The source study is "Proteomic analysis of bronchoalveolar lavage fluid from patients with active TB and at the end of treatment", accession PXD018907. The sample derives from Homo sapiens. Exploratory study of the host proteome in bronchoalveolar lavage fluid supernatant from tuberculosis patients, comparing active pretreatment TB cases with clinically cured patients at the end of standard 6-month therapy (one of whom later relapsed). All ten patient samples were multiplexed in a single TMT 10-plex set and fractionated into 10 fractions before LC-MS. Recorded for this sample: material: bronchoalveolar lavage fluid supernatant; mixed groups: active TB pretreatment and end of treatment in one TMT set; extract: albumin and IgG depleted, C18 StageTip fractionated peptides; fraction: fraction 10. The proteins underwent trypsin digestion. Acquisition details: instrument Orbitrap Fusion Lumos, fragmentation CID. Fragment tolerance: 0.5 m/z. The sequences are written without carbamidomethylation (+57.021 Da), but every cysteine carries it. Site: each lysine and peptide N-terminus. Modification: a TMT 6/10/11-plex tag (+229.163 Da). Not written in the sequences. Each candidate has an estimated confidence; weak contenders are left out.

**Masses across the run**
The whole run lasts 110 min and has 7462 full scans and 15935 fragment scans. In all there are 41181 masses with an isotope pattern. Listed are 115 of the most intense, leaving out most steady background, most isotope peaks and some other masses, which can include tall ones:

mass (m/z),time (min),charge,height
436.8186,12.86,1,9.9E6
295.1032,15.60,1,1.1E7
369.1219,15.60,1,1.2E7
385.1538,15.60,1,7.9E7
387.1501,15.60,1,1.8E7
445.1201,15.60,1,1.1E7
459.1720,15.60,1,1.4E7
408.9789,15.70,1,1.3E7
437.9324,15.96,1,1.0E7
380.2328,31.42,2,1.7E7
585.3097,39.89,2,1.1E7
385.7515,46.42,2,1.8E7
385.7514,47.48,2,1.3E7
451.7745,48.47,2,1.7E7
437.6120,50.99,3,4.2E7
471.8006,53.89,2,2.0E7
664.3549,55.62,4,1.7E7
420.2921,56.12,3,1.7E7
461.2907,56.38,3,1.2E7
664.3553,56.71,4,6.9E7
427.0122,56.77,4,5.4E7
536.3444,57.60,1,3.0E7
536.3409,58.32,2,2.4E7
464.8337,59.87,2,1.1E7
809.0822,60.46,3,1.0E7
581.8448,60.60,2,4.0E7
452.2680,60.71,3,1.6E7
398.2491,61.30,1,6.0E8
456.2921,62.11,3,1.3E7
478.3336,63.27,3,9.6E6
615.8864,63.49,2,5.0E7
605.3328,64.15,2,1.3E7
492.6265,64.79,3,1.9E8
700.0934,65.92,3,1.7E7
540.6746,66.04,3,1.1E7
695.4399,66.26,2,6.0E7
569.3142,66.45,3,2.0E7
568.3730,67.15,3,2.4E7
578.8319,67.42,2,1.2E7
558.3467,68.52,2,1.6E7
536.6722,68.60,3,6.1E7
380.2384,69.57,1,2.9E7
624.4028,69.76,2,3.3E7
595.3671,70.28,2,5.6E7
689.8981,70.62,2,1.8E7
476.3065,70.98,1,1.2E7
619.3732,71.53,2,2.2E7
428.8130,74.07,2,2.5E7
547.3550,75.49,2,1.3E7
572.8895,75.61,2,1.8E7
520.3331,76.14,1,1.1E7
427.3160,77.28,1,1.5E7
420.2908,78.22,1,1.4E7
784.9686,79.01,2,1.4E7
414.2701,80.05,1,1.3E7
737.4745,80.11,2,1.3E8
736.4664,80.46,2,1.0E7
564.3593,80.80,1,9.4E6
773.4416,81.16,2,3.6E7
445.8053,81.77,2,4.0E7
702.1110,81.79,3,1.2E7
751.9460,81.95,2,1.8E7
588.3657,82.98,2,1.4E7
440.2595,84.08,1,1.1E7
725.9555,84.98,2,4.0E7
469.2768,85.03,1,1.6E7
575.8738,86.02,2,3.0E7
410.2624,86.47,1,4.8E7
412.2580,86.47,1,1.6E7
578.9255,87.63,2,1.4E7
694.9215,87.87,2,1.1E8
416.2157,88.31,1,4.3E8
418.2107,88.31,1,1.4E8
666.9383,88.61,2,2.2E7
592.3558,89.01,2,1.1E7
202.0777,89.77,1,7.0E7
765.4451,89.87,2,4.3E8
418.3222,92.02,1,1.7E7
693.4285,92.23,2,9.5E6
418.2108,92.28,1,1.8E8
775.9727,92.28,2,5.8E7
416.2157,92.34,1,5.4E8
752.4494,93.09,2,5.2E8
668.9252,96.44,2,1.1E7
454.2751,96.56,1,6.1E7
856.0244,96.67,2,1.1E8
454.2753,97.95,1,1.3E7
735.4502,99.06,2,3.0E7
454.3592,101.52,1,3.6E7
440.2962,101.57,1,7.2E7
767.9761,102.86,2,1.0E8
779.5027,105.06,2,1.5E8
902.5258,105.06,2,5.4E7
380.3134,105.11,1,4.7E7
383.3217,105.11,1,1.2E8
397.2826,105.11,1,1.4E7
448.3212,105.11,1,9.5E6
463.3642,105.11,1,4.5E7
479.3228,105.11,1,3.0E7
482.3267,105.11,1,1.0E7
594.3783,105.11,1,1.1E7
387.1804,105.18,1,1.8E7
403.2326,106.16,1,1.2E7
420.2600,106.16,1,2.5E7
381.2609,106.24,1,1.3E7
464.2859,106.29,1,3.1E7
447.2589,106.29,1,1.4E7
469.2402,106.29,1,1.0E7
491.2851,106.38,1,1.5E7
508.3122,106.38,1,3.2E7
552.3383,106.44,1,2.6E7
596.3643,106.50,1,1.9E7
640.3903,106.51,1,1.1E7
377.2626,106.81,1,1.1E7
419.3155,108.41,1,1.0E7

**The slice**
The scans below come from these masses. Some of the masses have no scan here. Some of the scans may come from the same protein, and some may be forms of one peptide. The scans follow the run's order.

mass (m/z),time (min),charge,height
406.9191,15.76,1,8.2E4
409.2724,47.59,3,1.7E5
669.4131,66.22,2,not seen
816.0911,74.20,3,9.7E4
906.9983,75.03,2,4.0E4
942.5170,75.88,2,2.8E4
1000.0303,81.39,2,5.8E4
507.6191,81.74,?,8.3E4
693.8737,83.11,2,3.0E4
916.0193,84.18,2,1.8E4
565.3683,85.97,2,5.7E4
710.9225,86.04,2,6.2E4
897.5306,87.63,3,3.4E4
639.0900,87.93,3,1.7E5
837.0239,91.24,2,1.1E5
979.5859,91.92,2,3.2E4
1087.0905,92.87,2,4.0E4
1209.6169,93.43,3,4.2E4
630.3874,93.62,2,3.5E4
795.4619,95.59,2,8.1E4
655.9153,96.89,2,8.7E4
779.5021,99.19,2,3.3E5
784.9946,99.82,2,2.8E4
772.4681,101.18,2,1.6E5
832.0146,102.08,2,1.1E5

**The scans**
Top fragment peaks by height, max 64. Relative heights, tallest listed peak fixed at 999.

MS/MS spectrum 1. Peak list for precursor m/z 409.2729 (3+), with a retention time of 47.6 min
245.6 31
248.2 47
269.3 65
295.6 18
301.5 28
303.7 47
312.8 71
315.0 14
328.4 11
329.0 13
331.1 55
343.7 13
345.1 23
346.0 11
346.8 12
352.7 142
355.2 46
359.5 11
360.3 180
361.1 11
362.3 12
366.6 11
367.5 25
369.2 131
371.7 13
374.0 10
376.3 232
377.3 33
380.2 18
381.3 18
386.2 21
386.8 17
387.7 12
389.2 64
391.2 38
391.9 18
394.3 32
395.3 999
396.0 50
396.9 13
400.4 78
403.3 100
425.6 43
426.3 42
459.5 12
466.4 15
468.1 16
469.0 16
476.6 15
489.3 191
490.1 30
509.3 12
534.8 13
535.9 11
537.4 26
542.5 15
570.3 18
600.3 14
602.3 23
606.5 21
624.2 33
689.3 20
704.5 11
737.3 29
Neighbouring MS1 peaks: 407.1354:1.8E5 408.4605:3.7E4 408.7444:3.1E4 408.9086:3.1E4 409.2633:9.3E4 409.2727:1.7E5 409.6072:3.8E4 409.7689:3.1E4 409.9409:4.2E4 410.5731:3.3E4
Marked peaks: b4 2+ = 312.8 | b5-H2O 2+ = 360.3 | b5 2+ = 369.2 | y1 = 376.3 | y1 13C = 377.3 | p-H2O 3+ = 403.3 | y2 = 489.3 | b3 = 537.4 | y3 = 602.3 | b4 = 624.2 | b5 = 737.3
What it could be:
#1 HVASLIK, 95%
Protein: Aldehyde dehydrogenase 1A1 (ALDH1A1, P00352)

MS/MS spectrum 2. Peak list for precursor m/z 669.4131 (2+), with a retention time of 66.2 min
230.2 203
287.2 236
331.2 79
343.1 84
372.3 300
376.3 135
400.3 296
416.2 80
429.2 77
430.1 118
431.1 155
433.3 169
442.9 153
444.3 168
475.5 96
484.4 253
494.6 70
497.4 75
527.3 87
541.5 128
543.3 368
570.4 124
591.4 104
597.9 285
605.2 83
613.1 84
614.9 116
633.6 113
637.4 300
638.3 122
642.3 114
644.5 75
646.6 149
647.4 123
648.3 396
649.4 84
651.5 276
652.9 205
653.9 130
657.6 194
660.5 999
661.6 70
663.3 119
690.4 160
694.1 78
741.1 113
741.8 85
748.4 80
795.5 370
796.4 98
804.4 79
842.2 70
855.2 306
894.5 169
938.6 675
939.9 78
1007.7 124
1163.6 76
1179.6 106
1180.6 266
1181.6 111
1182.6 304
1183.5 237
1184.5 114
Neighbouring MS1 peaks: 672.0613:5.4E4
Marked peaks: b1 = 331.2 | y1 = 376.3 | a2 = 416.2 | b2 = 444.3 | b3 = 543.3 | y4 = 648.3 | y4 13C = 649.4 | p-H2O 2+ = 660.5 | b4 = 690.4 | y5 = 795.5 | y5 13C = 796.4 | y6 = 894.5 | y7 = 1007.7
What it could be:
#1 TLVFASNK, 95%
Protein: Calicin (CCIN, Q13939)

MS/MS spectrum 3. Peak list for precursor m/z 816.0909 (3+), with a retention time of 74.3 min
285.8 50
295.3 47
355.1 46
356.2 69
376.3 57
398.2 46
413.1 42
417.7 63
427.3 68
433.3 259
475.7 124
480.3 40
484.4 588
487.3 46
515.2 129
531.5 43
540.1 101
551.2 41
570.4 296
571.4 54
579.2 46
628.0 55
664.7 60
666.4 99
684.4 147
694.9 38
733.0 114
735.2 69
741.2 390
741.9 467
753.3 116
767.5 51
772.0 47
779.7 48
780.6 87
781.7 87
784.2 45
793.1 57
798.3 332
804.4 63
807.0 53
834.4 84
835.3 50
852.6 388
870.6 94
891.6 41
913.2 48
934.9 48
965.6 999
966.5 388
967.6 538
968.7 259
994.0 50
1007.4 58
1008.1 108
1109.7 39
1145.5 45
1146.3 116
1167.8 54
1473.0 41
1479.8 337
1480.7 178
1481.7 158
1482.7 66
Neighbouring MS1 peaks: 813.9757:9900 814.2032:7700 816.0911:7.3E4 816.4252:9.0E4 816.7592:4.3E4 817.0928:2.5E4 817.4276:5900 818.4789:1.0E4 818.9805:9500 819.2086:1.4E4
Marked peaks: y3 2+ = 285.8 | y1 = 376.3 | y2 = 433.3 | b2 = 480.3 | y6 2+ = 484.4 | y3 = 570.4 | y3 13C = 571.4 | b3 = 579.2 | b4 = 666.4 | y4 = 684.4 | y11 2+ = 741.2 | y12 2+ = 798.3 | b6 = 852.6 | y5 = 870.6 | b7 = 965.6 | b7 13C = 966.5 | y6 = 967.6 | y6 13C = 968.7 | y8 = 1167.8 | b12 = 1479.8 | b12 13C = 1480.7
What it could be:
#1 YSVSSVLPGCAEPWNHGK, 99%
Protein: Immunoglobulin heavy constant alpha 1 (IGHA1, P01876)

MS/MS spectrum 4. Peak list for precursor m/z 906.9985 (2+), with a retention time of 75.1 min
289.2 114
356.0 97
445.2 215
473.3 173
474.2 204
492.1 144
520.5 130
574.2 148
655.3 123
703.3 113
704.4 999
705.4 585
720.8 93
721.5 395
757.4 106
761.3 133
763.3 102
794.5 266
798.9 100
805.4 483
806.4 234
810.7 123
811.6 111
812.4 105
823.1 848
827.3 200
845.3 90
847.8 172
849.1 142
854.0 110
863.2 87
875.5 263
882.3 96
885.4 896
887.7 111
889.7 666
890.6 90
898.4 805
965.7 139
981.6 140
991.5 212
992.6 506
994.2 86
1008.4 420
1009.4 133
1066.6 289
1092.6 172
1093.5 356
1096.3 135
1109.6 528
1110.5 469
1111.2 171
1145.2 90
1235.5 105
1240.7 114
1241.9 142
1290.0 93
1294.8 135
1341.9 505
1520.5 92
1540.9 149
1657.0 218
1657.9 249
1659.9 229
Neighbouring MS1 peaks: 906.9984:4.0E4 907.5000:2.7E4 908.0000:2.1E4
Marked peaks: a1 = 289.2 | a3 = 445.2 | b3 = 473.3 | y3 = 520.5 | b4 = 574.2 | b5-H2O = 703.3 | y5 = 704.4 | y5 13C = 705.4 | b5 = 721.5 | y6 = 805.4 | y6 13C = 806.4 | p-H2O 2+ = 898.4 | y7 = 991.5 | b7 = 1008.4 | b7 13C = 1009.4 | y8 = 1092.6 | b8 = 1109.6 | b8 13C = 1110.5
What it could be:
#1 SGVTFTWTPSSGK, 99%
Protein: Immunoglobulin heavy constant alpha 1 (IGHA1, P01876)

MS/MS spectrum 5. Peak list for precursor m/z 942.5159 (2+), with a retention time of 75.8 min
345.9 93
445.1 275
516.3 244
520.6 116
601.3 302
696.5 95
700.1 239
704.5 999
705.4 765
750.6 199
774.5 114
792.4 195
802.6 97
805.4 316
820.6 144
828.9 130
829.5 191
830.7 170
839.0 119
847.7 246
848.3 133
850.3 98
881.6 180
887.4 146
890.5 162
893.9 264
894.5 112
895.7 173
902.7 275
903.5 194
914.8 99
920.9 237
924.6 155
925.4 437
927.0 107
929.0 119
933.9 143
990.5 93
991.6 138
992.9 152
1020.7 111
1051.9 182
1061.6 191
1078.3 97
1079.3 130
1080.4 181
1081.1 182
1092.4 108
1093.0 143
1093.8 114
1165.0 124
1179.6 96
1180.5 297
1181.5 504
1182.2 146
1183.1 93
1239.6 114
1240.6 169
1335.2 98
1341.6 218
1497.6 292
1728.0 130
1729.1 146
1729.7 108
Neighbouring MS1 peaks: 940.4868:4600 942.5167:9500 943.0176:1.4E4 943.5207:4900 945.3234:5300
Compared with scan 4, the neutral mass is about 71.03 Da heavier. The peaks in common include scan 4's y5, y6, y7 and y8. Moved by the same mass: that scan's b5 to 792.4 (b6 here), b8 to 1180.5 (b9 here).
Marked peaks: b3 = 445.1 | a4 = 516.3 | y5 = 704.5 | b6-H2O = 774.5 | b6 = 792.4 | y6 = 805.4 | y7 = 991.6 | b8-H2O = 1061.6 | y8 = 1092.4 | b9 = 1180.5 | y9 = 1239.6
What it could be:
#1 ASGVTFTWTPSSGK, 99%
Protein: Immunoglobulin heavy constant alpha 1 (IGHA1, P01876)

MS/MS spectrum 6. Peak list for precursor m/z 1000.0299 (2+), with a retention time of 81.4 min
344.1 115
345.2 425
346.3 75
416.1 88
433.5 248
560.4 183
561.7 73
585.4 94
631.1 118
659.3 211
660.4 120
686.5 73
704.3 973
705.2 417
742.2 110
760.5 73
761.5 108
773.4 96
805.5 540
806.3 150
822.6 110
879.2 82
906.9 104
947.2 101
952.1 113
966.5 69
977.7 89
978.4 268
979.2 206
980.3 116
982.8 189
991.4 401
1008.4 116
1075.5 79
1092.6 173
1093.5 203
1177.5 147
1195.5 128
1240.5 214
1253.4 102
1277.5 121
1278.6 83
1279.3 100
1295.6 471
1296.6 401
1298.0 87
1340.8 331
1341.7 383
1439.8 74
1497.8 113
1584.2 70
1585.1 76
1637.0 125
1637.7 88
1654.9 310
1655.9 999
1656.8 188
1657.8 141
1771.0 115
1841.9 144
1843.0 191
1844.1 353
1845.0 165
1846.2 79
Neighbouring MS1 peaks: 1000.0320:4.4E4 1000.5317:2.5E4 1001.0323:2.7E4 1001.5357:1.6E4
Compared with scan 5, this peptide measures about 115.03 Da heavier. Recurring here: scan 5's y5, y6 and y8. Shifted by that mass: scan 5's b3 to 560.4 (b4 here), b9 to 1295.6 (b10 here).
Marked peaks: b1 = 345.2 | b2 = 416.1 | y2 = 433.5 | b4 = 560.4 | b5 = 659.3 | y5-H2O = 686.5 | y5 = 704.3 | y5 13C = 705.2 | b6-H2O = 742.2 | b6 = 760.5 | y6 = 805.5 | y6 13C = 806.3 | b8 = 1008.4 | y8-NH3 = 1075.5 | y8 = 1092.6 | b10 = 1295.6 | b10 13C = 1296.6 | y10 = 1340.8 | y11 = 1439.8 | y14 = 1654.9
What it could be:
#1 DASGVTFTWTPSSGK, 99%
Protein: Immunoglobulin heavy constant alpha 1 (IGHA1, P01876)

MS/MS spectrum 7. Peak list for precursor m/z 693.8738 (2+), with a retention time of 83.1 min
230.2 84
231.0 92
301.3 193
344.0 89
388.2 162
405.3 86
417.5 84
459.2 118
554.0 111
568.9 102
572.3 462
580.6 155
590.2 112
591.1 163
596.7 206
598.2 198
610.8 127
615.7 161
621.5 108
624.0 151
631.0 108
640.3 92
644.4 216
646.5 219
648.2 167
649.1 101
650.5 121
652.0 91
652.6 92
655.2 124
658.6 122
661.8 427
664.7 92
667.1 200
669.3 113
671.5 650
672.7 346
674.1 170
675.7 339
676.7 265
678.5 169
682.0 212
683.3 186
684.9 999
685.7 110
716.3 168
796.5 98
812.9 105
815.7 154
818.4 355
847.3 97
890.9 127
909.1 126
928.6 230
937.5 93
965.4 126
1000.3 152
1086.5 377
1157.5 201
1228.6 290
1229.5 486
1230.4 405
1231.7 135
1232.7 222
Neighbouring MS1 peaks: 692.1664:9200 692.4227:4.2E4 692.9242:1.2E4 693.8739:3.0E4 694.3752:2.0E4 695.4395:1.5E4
Marked peaks: b1 = 301.3 | b2 = 388.2 | b3 = 459.2 | b4 = 572.3 | b5 = 671.5 | p-H2O 2+ = 684.9 | y5 = 716.3 | b6 = 818.4 | y7 = 928.6 | b7 = 965.4 | y9 = 1086.5
What it could be:
#1 ASALVFFSCR, 99%
Protein: Alpha-N-acetylgalactosaminidase (NAGA, P17050)

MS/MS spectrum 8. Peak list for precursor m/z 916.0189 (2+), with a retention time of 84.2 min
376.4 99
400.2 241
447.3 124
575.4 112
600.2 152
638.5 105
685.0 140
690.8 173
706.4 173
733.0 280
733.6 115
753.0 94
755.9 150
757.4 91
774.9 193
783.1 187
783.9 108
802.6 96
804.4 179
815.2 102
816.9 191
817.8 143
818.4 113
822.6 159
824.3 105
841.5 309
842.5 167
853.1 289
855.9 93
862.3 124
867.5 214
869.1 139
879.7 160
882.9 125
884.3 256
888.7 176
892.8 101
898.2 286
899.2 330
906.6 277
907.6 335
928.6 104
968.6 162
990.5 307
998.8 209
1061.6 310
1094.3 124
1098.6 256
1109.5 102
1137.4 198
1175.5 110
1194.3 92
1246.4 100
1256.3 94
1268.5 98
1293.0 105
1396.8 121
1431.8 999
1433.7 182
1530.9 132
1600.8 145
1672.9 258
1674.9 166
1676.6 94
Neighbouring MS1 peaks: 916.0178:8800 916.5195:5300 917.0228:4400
Marked peaks: b2 = 400.2 | y2 = 447.3 | y3 = 575.4 | y5 = 733.6 | y6 = 804.4 | b6 = 841.5 | b6 13C = 842.5 | y7 = 990.5 | y8 = 1061.6 | b8 = 1098.6 | y11 = 1431.8
What it could be:
#1 GLPCLAWASAQAK, 99%
Protein: Prothrombin (F2, P00734)

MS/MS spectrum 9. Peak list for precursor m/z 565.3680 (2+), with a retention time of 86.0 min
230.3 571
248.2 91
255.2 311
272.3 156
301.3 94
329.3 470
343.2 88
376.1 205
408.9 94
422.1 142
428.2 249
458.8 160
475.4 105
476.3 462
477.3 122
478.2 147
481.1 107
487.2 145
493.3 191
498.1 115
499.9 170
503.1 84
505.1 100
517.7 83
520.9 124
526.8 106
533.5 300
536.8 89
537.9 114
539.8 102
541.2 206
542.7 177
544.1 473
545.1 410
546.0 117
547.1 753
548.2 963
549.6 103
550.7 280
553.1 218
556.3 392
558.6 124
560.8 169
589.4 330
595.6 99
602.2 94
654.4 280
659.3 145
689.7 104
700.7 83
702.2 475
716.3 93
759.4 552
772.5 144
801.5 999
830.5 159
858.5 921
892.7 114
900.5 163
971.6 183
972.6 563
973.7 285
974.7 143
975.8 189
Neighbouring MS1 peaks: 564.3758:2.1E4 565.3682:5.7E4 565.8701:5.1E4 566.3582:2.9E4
Marked peaks: y2 = 272.3 | b1 = 329.3 | y4 = 428.2 | b2 = 476.3 | b2 13C = 477.3 | y5 = 541.2 | p-H2O 2+ = 556.3 | b3 = 589.4 | y6 = 654.4 | b5 = 759.4 | y7 = 801.5 | a6 = 830.5 | b6 = 858.5
What it could be:
#1 VFLLGVPR, 99%
Protein: UDP-GlcNAc:betaGal beta-1,3-N-acetylglucosaminyltransferase 9 (B3GNT9, Q6UX72)

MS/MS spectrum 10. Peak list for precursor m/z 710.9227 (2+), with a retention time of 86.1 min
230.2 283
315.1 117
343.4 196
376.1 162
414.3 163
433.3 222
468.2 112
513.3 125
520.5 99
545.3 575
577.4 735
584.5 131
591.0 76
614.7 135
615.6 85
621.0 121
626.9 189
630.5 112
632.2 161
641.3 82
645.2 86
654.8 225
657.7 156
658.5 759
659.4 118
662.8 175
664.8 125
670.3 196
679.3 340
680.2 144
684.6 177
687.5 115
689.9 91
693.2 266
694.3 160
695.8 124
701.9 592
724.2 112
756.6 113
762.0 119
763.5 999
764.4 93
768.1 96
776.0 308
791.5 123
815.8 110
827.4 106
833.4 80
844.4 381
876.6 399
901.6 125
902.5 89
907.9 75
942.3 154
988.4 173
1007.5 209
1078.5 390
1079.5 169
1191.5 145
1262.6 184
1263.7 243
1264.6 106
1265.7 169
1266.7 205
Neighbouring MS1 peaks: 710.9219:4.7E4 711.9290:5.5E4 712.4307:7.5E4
Marked peaks: a1 = 315.1 | b1 = 343.4 | y1 = 376.1 | b2 = 414.3 | y2 = 433.3 | y3 = 520.5 | b3 = 545.3 | y4 = 577.4 | b4 = 658.5 | b4 13C = 659.4 | p-H2O 2+ = 701.9 | y5 = 763.5 | y5 13C = 764.4 | b5 = 844.4 | y6 = 876.6 | b6 = 901.6 | b6 13C = 902.5 | b7 = 988.4 | y7 = 1007.5 | y8 = 1078.5 | y8 13C = 1079.5
What it could be:
#1 IAMLWGSGK, 99%
Protein: NLR family CARD domain-containing protein 4 (NLRC4, Q9NPP4)

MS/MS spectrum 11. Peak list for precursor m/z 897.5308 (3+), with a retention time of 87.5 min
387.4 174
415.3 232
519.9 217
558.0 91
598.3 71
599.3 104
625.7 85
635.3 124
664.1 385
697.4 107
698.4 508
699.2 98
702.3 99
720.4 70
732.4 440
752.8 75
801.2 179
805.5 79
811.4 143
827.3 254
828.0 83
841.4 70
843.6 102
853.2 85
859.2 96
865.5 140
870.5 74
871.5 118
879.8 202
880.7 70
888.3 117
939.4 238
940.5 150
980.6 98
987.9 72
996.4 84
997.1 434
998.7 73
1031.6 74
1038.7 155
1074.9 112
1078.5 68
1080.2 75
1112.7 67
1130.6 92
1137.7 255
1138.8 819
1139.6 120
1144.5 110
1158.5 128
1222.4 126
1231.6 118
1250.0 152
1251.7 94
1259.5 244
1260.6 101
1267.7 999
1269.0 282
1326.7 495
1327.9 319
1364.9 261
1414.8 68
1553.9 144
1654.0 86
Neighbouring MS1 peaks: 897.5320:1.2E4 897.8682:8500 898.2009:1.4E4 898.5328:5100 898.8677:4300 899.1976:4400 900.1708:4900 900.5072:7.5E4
Marked peaks: a2 = 387.4 | b2 = 415.3 | b4 = 599.3 | y3 = 635.3 | y9 2+ = 664.1 | b5 = 698.4 | y10 2+ = 720.4 | y4 = 732.4 | b6 = 811.4 | y12 2+ = 827.3 | y5-H2O = 870.5 | y5-NH3 = 871.5 | y5 = 888.3 | b7 = 939.4 | y15-H2O 2+ = 987.9 | y15 2+ = 997.1 | b8 = 1038.7 | b18 2+ = 1078.5 | b9 = 1137.7 | y18 2+ = 1138.8 | b19 2+ = 1158.5 | b10 = 1251.7 | y9 = 1326.7 | y9 13C = 1327.9 | b11 = 1364.9 | y11 = 1553.9
What it could be:
#1 GQPSVLQVVNLPIVERPVCK, 99%
Protein: Prothrombin (F2, P00734)

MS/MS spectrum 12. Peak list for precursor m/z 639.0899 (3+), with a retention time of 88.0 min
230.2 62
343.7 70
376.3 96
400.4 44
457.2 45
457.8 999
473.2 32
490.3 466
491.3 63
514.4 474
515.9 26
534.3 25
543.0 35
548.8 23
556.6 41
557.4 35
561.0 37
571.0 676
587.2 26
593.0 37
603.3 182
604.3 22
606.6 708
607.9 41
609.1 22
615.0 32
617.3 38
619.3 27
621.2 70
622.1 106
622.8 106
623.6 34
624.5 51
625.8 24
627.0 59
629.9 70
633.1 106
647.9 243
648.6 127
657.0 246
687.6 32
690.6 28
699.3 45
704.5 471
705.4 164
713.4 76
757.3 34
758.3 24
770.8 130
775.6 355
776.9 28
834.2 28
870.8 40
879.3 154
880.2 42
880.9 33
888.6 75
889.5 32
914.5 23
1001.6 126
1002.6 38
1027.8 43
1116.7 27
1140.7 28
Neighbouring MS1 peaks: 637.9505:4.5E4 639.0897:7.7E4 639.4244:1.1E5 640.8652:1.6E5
Marked peaks: y1 = 376.3 | b3 2+ = 400.4 | b4 2+ = 457.8 | y2 = 490.3 | y2 13C = 491.3 | b5 2+ = 514.4 | b6 2+ = 571.0 | y3 = 603.3 | y3 13C = 604.3 | b7 2+ = 606.6 | p-H2O 3+ = 633.1 | b8-H2O 2+ = 647.9 | b8 2+ = 657.0 | y4 = 704.5 | y4 13C = 705.4 | b10 2+ = 770.8 | y5 = 775.6 | y6 = 888.6 | y6 13C = 889.5 | b4 = 914.5 | y7 = 1001.6 | y7 13C = 1002.6 | b5 = 1027.8 | y8 = 1116.7 | b6 = 1140.7
What it could be:
#1 KVLDIIATINK, 99%
Protein: Beta-hexosaminidase subunit beta (HEXB, P07686)

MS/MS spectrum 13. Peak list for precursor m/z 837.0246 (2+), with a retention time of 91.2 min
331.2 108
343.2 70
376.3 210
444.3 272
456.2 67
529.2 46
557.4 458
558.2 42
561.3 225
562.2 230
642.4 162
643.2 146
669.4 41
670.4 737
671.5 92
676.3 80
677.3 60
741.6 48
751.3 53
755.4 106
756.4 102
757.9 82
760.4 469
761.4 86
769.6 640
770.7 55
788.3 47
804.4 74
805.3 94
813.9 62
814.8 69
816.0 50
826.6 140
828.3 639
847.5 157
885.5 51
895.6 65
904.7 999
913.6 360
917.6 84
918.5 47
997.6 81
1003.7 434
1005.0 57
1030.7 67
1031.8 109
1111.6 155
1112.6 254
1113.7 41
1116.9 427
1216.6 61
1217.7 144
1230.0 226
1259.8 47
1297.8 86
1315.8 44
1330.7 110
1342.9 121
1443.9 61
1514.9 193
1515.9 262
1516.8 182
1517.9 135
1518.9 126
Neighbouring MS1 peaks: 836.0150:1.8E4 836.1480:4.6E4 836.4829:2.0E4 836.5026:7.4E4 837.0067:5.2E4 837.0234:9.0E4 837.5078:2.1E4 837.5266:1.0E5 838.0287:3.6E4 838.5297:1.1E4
Marked peaks: b1 = 331.2 | y1 = 376.3 | b2 = 444.3 | b3 = 557.4 | b3 13C = 558.2 | y2 = 562.2 | a4 = 642.4 | b4 = 670.4 | b4 13C = 671.5 | a5 = 741.6 | b5-H2O = 751.3 | y4 = 760.4 | y4 13C = 761.4 | b5 = 769.6 | b5 13C = 770.7 | b6 = 826.6 | p-H2O 2+ = 828.3 | y5 = 847.5 | b7-H2O = 895.6 | y6 = 904.7 | b7 = 913.6 | y7 = 1003.7 | b9 = 1111.6 | y8 = 1116.9 | b10 = 1297.8 | y10 = 1342.9
What it could be:
#1 TLLLVGSPTWK, 99%
Protein: Phosphatidylinositol-glycan-specific phospholipase D (GPLD1, P80108)

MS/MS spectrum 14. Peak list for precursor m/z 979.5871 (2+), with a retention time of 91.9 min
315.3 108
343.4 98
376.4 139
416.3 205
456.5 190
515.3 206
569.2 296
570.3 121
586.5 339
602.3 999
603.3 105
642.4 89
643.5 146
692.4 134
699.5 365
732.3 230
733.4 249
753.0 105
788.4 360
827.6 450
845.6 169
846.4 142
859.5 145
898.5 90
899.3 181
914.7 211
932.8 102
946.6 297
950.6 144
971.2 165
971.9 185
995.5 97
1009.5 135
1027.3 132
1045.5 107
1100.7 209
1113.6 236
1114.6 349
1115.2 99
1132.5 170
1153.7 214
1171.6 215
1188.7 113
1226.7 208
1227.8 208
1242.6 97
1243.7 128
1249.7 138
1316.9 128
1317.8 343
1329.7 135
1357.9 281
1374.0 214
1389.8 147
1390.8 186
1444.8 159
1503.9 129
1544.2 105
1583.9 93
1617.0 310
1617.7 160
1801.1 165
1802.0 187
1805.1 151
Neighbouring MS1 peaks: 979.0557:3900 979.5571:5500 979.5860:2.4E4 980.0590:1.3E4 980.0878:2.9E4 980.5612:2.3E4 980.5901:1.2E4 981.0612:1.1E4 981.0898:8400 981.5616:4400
Marked peaks: a1 = 315.3 | b1 = 343.4 | b2 = 456.5 | b3 = 569.2 | b3 13C = 570.3 | y6 = 642.4 | b4 = 732.3 | b5-H2O = 827.6 | b5 = 845.6 | y8 = 898.5 | b6-H2O = 914.7 | b6 = 932.8 | y9-NH3 = 1009.5 | y10 = 1113.6 | b8-NH3 = 1171.6 | b8 = 1188.7 | y11 = 1226.7 | b9 = 1316.9 | y12 = 1389.8
What it could be:
#1 ILLYISQQQPVTVAR, 99%
Protein: FK506-binding protein 15 (FKBP15, Q5T1M5)

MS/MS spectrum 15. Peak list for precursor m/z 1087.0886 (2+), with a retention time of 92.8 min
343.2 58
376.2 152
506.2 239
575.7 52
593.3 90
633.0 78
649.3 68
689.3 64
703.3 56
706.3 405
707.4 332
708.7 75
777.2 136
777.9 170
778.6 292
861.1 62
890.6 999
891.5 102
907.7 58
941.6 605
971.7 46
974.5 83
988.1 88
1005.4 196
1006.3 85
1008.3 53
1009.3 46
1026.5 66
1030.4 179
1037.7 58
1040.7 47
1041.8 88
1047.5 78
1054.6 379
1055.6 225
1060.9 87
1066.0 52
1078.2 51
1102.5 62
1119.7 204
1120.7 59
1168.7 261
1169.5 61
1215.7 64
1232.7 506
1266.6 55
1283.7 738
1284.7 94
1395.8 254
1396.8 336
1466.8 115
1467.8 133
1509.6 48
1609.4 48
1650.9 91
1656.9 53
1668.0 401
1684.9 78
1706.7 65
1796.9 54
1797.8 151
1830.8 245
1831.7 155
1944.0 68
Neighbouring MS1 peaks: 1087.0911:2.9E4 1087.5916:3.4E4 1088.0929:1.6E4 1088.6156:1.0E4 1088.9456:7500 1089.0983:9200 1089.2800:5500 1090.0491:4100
Marked peaks: b1 = 343.2 | y1 = 376.2 | b2 = 506.2 | b3 = 593.3 | y3 = 649.3 | y4 = 706.3 | y5 = 777.2 | b5 = 778.6 | y6 = 890.6 | y6 13C = 891.5 | b6 = 941.6 | y7 = 1005.4 | y7 13C = 1006.3 | a7 = 1026.5 | b7-NH3 = 1037.7 | b7 = 1054.6 | b7 13C = 1055.6 | p-H2O 2+ = 1078.2 | y8-NH3 = 1102.5 | y8 = 1119.7 | y8 13C = 1120.7 | b8 = 1168.7 | b8 13C = 1169.5 | y9-NH3 = 1215.7 | y9 = 1232.7 | b9-NH3 = 1266.6 | b9 = 1283.7 | b9 13C = 1284.7 | y10 = 1395.8 | b10 = 1396.8 | y11 = 1466.8 | b11 = 1467.8 | y13-NH3 = 1650.9 | a13 = 1656.9 | y13 = 1668.0 | b13 = 1684.9 | b14 = 1797.8 | y14 = 1830.8 | y14 13C = 1831.7
What it could be:
#1 LYSNAYLNDLAGCIK, 99%
Protein: Aldehyde dehydrogenase 1A1 (ALDH1A1, P00352)

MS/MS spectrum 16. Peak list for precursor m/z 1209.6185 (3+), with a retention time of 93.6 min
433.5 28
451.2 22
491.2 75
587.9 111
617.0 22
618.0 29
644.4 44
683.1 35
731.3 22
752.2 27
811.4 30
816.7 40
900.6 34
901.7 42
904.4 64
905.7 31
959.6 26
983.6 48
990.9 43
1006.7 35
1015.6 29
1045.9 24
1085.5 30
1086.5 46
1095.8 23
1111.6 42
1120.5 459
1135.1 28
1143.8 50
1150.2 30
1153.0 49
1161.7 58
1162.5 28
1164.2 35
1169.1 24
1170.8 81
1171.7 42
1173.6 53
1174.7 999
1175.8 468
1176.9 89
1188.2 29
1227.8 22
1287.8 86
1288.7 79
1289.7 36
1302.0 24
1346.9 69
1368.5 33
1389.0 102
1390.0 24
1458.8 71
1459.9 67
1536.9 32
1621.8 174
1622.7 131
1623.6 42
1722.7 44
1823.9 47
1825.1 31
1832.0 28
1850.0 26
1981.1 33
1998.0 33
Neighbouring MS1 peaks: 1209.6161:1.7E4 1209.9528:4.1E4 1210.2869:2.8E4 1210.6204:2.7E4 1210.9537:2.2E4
Marked peaks: b2 = 491.2 | y9 2+ = 587.9 | y10 2+ = 644.4 | b6 = 900.6 | y7 = 1006.7 | b7 = 1015.6 | b8 = 1086.5 | b19 2+ = 1120.5 | b20-H2O 2+ = 1161.7 | b20 2+ = 1170.8 | b9 = 1173.6 | y9 = 1174.7 | y9 13C = 1175.8 | y10 = 1287.8 | y10 13C = 1288.7 | y11 = 1389.0 | y11 13C = 1390.0 | b12 = 1458.8 | b12 13C = 1459.9 | b13 = 1621.8 | b13 13C = 1622.7 | b15 = 1823.9 | b15 13C = 1825.1 | b17 = 1998.0
What it could be:
#1 NFPPSQDASGDLYTTSSQLTLPATQCLAGK, 99%
Protein: Immunoglobulin heavy constant alpha 1 (IGHA1, P01876)

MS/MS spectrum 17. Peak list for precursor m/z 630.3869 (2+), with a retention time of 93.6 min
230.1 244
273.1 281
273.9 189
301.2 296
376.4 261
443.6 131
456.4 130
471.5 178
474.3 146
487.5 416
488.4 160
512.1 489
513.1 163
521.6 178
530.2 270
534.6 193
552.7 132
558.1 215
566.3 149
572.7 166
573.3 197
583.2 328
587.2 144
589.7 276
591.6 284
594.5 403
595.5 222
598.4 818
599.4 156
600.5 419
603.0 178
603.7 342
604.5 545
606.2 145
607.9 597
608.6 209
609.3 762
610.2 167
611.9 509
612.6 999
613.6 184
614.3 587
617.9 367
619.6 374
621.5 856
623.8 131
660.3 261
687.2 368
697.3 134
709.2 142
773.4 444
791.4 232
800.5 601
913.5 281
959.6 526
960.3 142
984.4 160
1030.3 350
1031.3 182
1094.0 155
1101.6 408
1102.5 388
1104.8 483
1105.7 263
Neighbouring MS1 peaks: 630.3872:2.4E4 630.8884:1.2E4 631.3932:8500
Marked peaks: a1 = 273.1 | b1 = 301.2 | b2 = 487.5 | b2 13C = 488.4 | y5 = 573.3 | b3 = 600.5 | p-H2O 2+ = 621.5 | y6 = 660.3 | y7 = 773.4 | b5 = 800.5 | b6 = 913.5 | y8 = 959.6 | b7 = 984.4
What it could be:
#1 AWLSILATR, 99%
Protein: Phosphoglucomutase-1 (PGM1, P36871)

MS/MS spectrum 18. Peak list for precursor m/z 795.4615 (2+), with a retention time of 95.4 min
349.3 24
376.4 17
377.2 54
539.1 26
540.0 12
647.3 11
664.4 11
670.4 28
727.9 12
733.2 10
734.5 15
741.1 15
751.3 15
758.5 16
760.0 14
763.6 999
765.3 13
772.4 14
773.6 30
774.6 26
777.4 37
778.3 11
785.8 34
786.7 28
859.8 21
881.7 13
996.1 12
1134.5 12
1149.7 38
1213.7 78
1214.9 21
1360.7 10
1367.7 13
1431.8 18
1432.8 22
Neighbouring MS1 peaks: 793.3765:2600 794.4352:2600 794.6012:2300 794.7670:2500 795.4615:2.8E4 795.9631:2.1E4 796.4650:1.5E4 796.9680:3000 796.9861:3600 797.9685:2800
Marked peaks: a1 = 349.3 | b1 = 377.2 | y2 = 539.1 | y2 13C = 540.0 | b4 = 734.5 | y8 = 1213.7
What it could be:
#1 FPLFM[+15.9949]AVYK, 90%
Protein: Glycerol-3-phosphate dehydrogenase [NAD(+)], cytoplasmic (GPD1, P21695)

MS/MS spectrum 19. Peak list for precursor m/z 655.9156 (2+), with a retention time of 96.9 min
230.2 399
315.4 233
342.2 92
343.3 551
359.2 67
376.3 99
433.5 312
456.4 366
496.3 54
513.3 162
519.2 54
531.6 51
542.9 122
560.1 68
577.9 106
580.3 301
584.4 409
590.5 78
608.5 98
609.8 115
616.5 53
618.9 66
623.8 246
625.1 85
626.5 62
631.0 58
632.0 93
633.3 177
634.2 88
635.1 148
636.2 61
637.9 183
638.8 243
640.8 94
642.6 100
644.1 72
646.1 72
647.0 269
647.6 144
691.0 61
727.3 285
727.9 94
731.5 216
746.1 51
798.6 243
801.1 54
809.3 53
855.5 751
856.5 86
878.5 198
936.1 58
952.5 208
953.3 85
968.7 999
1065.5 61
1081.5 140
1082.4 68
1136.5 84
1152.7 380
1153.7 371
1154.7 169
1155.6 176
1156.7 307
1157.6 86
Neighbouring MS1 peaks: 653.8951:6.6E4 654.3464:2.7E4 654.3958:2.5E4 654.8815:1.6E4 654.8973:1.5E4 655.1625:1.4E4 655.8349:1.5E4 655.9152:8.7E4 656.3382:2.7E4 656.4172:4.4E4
Marked peaks: a1 = 315.4 | b1 = 343.3 | y1-NH3 = 359.2 | y1 = 376.3 | y2 = 433.5 | b2 = 456.4 | b3-NH3 = 496.3 | b3 = 513.3 | y3 = 580.3 | b4 = 584.4 | p-H2O 2+ = 647.0 | y4 = 727.3 | b5 = 731.5 | y6 = 855.5 | y6 13C = 856.5 | b6 = 878.5 | y7 = 968.7
What it could be:
#1 ILGAFFGK, 99%
Protein: NLR family CARD domain-containing protein 4 (NLRC4, Q9NPP4)

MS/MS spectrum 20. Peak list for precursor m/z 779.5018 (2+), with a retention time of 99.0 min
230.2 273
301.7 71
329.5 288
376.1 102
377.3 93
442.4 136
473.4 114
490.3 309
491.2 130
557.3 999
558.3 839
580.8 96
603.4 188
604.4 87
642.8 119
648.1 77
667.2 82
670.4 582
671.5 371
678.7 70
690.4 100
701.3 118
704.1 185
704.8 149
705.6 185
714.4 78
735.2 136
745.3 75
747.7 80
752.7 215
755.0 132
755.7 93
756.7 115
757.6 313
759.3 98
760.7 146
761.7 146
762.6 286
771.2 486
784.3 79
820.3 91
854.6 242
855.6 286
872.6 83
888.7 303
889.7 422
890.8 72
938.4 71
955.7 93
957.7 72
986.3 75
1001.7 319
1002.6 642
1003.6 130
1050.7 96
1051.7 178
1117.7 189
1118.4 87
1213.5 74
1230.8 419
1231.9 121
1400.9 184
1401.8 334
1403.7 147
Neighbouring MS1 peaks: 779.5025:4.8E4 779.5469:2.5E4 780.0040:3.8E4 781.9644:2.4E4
Against scan 12, the neutral mass is about 357.26 Da lighter. Recurring here: scan 12's y1, y2, y3, y6 and y7. Shifted by that mass: that scan's b4 to 557.3 (b3 here), b5 to 670.4 (b4 here).
Marked peaks: y1 = 376.1 | b2 = 442.4 | y2 = 490.3 | y2 13C = 491.2 | b3 = 557.3 | y3 = 603.4 | y3 13C = 604.4 | b4 = 670.4 | b6 = 854.6 | y6 = 888.7 | b7 = 955.7 | y7 = 1001.7 | b8-H2O = 1050.7
What it could be:
#1 VLDIIATINK, 99%
Protein: Beta-hexosaminidase subunit beta (HEXB, P07686)

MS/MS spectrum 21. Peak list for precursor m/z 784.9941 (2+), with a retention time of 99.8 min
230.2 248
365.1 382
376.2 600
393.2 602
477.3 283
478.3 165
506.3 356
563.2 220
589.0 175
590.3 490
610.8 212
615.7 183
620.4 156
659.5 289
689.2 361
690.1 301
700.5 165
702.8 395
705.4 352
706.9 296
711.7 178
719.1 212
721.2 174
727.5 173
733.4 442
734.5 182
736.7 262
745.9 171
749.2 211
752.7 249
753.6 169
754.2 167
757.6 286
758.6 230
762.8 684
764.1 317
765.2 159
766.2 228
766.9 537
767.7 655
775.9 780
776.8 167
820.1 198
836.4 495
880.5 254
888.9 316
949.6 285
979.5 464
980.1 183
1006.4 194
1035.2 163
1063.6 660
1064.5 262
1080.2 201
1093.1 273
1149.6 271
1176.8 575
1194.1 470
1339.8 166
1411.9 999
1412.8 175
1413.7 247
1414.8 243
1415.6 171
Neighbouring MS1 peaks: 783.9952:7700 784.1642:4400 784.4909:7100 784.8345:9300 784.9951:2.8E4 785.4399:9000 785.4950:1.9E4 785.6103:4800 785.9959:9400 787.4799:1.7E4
Marked peaks: a1 = 365.1 | y1 = 376.2 | b1 = 393.2 | y2 = 477.3 | b2 = 506.3 | b3 = 563.2 | y9 2+ = 589.0 | y3 = 590.3 | b4 = 620.4 | y4 = 689.2 | b5 = 733.4 | b5 13C = 734.5 | p-H2O 2+ = 775.9 | y5 = 836.4 | b6 = 880.5 | y6 = 949.6 | b7 = 979.5 | y7 = 1006.4 | y8 = 1063.6 | y8 13C = 1064.5 | y9 = 1176.8
What it could be:
#1 YLGGLFVLTK, 99%
Protein: ATP-binding cassette sub-family A member 13 (ABCA13, Q86UQ4)

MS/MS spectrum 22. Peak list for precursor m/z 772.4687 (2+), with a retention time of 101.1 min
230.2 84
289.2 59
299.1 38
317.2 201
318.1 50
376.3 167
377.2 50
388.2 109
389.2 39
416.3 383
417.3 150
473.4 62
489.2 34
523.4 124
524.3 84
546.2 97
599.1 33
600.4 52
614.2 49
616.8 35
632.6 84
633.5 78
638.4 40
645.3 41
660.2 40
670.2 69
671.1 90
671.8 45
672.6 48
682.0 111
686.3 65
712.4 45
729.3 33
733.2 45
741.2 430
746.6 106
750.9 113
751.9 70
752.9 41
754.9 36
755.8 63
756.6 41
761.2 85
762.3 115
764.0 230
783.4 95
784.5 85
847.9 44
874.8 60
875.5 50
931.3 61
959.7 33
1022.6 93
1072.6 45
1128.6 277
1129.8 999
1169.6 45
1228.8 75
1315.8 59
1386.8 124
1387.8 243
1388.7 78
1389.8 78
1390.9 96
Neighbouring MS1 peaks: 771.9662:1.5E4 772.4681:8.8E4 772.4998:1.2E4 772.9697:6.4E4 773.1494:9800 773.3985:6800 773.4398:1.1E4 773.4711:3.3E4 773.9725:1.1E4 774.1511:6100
Marked peaks: a1 = 289.2 | b1 = 317.2 | y1 = 376.3 | y1 13C = 377.2 | a2 = 388.2 | b2 = 416.3 | b2 13C = 417.3 | y2 = 523.4 | y4 = 783.4 | y7 = 1128.6
What it could be:
#1 SVPTFLFFK, 99%
Protein: Glutaredoxin-3 (GLRX3, O76003)

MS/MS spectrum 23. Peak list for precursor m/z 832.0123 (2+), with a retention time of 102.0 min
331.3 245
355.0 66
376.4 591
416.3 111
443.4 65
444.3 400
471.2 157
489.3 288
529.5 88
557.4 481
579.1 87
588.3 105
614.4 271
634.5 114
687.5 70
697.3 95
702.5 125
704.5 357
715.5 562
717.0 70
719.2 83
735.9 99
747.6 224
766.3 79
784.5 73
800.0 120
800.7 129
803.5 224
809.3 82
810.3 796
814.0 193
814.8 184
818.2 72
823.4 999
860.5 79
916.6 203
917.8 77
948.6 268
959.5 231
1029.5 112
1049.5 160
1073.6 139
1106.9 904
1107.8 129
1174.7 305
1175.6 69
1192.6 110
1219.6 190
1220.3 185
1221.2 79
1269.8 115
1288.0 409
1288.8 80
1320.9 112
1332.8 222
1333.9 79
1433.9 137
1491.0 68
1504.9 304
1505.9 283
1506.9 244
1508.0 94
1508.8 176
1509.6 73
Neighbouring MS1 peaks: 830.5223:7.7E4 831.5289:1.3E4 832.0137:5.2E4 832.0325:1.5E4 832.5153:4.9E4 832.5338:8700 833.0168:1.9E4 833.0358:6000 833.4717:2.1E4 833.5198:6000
Marked peaks: b1 = 331.3 | y1 = 376.4 | a2 = 416.3 | b2 = 444.3 | y2-H2O = 471.2 | y2 = 489.3 | a3 = 529.5 | b3 = 557.4 | b4 = 614.4 | y4 = 704.5 | b5 = 715.5 | p-H2O 2+ = 823.4 | y6 = 948.6 | b7 = 959.5 | y7 = 1049.5 | b8 = 1073.6 | y8 = 1106.9 | y8 13C = 1107.8 | b9 = 1174.7 | b9 13C = 1175.6 | y9 = 1219.6 | b10-H2O = 1269.8 | b10 = 1288.0 | b10 13C = 1288.8 | y10 = 1332.8 | y10 13C = 1333.9
What it could be:
#1 TILGTIMNTIK, 99%
Protein: FK506-binding protein 15 (FKBP15, Q5T1M5)

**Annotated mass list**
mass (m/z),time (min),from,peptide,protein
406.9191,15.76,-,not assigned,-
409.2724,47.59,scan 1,HVASLIK,ALDH1A1
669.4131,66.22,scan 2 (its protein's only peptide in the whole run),TLVFASNK,CCIN (rests on one peptide)
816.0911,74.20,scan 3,YSVSSVLPGCAEPWNHGK,IGHA1
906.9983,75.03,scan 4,SGVTFTWTPSSGK,IGHA1
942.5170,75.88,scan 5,ASGVTFTWTPSSGK,IGHA1
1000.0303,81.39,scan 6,DASGVTFTWTPSSGK,IGHA1
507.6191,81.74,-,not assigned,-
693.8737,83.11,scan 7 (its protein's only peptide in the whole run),ASALVFFSCR,NAGA (rests on one peptide)
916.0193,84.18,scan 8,GLPCLAWASAQAK,F2
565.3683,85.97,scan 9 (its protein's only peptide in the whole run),VFLLGVPR,B3GNT9 (rests on one peptide)
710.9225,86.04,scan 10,IAMLWGSGK,NLRC4
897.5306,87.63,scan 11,GQPSVLQVVNLPIVERPVCK,F2
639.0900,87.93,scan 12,KVLDIIATINK,HEXB
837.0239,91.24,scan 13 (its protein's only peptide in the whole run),TLLLVGSPTWK,GPLD1 (rests on one peptide)
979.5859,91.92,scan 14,ILLYISQQQPVTVAR,FKBP15
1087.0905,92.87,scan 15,LYSNAYLNDLAGCIK,ALDH1A1
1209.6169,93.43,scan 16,NFPPSQDASGDLYTTSSQLTLPATQCLAGK,IGHA1
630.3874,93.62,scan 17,AWLSILATR,PGM1
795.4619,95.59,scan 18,FPLFM[+15.9949]AVYK,GPD1
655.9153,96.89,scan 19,ILGAFFGK,NLRC4
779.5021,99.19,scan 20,VLDIIATINK,HEXB
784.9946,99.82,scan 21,YLGGLFVLTK,ABCA13
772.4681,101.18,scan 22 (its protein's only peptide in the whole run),SVPTFLFFK,GLRX3 (rests on one peptide)
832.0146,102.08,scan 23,TILGTIMNTIK,FKBP15

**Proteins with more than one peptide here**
- Scans 1 and 15: 2 peptides of Aldehyde dehydrogenase 1A1 (ALDH1A1, P00352). These scans cover residues 114-128 and 204-210 of its 501 residues.
- Scans 3, 4, 5, 6 and 16: 5 peptides of Immunoglobulin heavy constant alpha 1 (IGHA1, P01876). These scans cover residues 52-81, 154-168 and 183-200 of its 398 residues.
- Scans 8 and 11: 2 peptides of Prothrombin (F2, P00734). These scans cover residues 231-243 and 518-537 of its 622 residues.
- Scans 10 and 19: 2 peptides of NLR family CARD domain-containing protein 4 (NLRC4, Q9NPP4). These scans cover residues 182-190 and 926-933 of its 1024 residues.
- Scans 12 and 20: 2 peptides of Beta-hexosaminidase subunit beta (HEXB, P07686). These scans cover residues 390-400 of its 556 residues.
- Scans 14 and 23: 2 peptides of FK506-binding protein 15 (FKBP15, Q5T1M5). These scans cover residues 111-125 and 912-922 of its 1219 residues.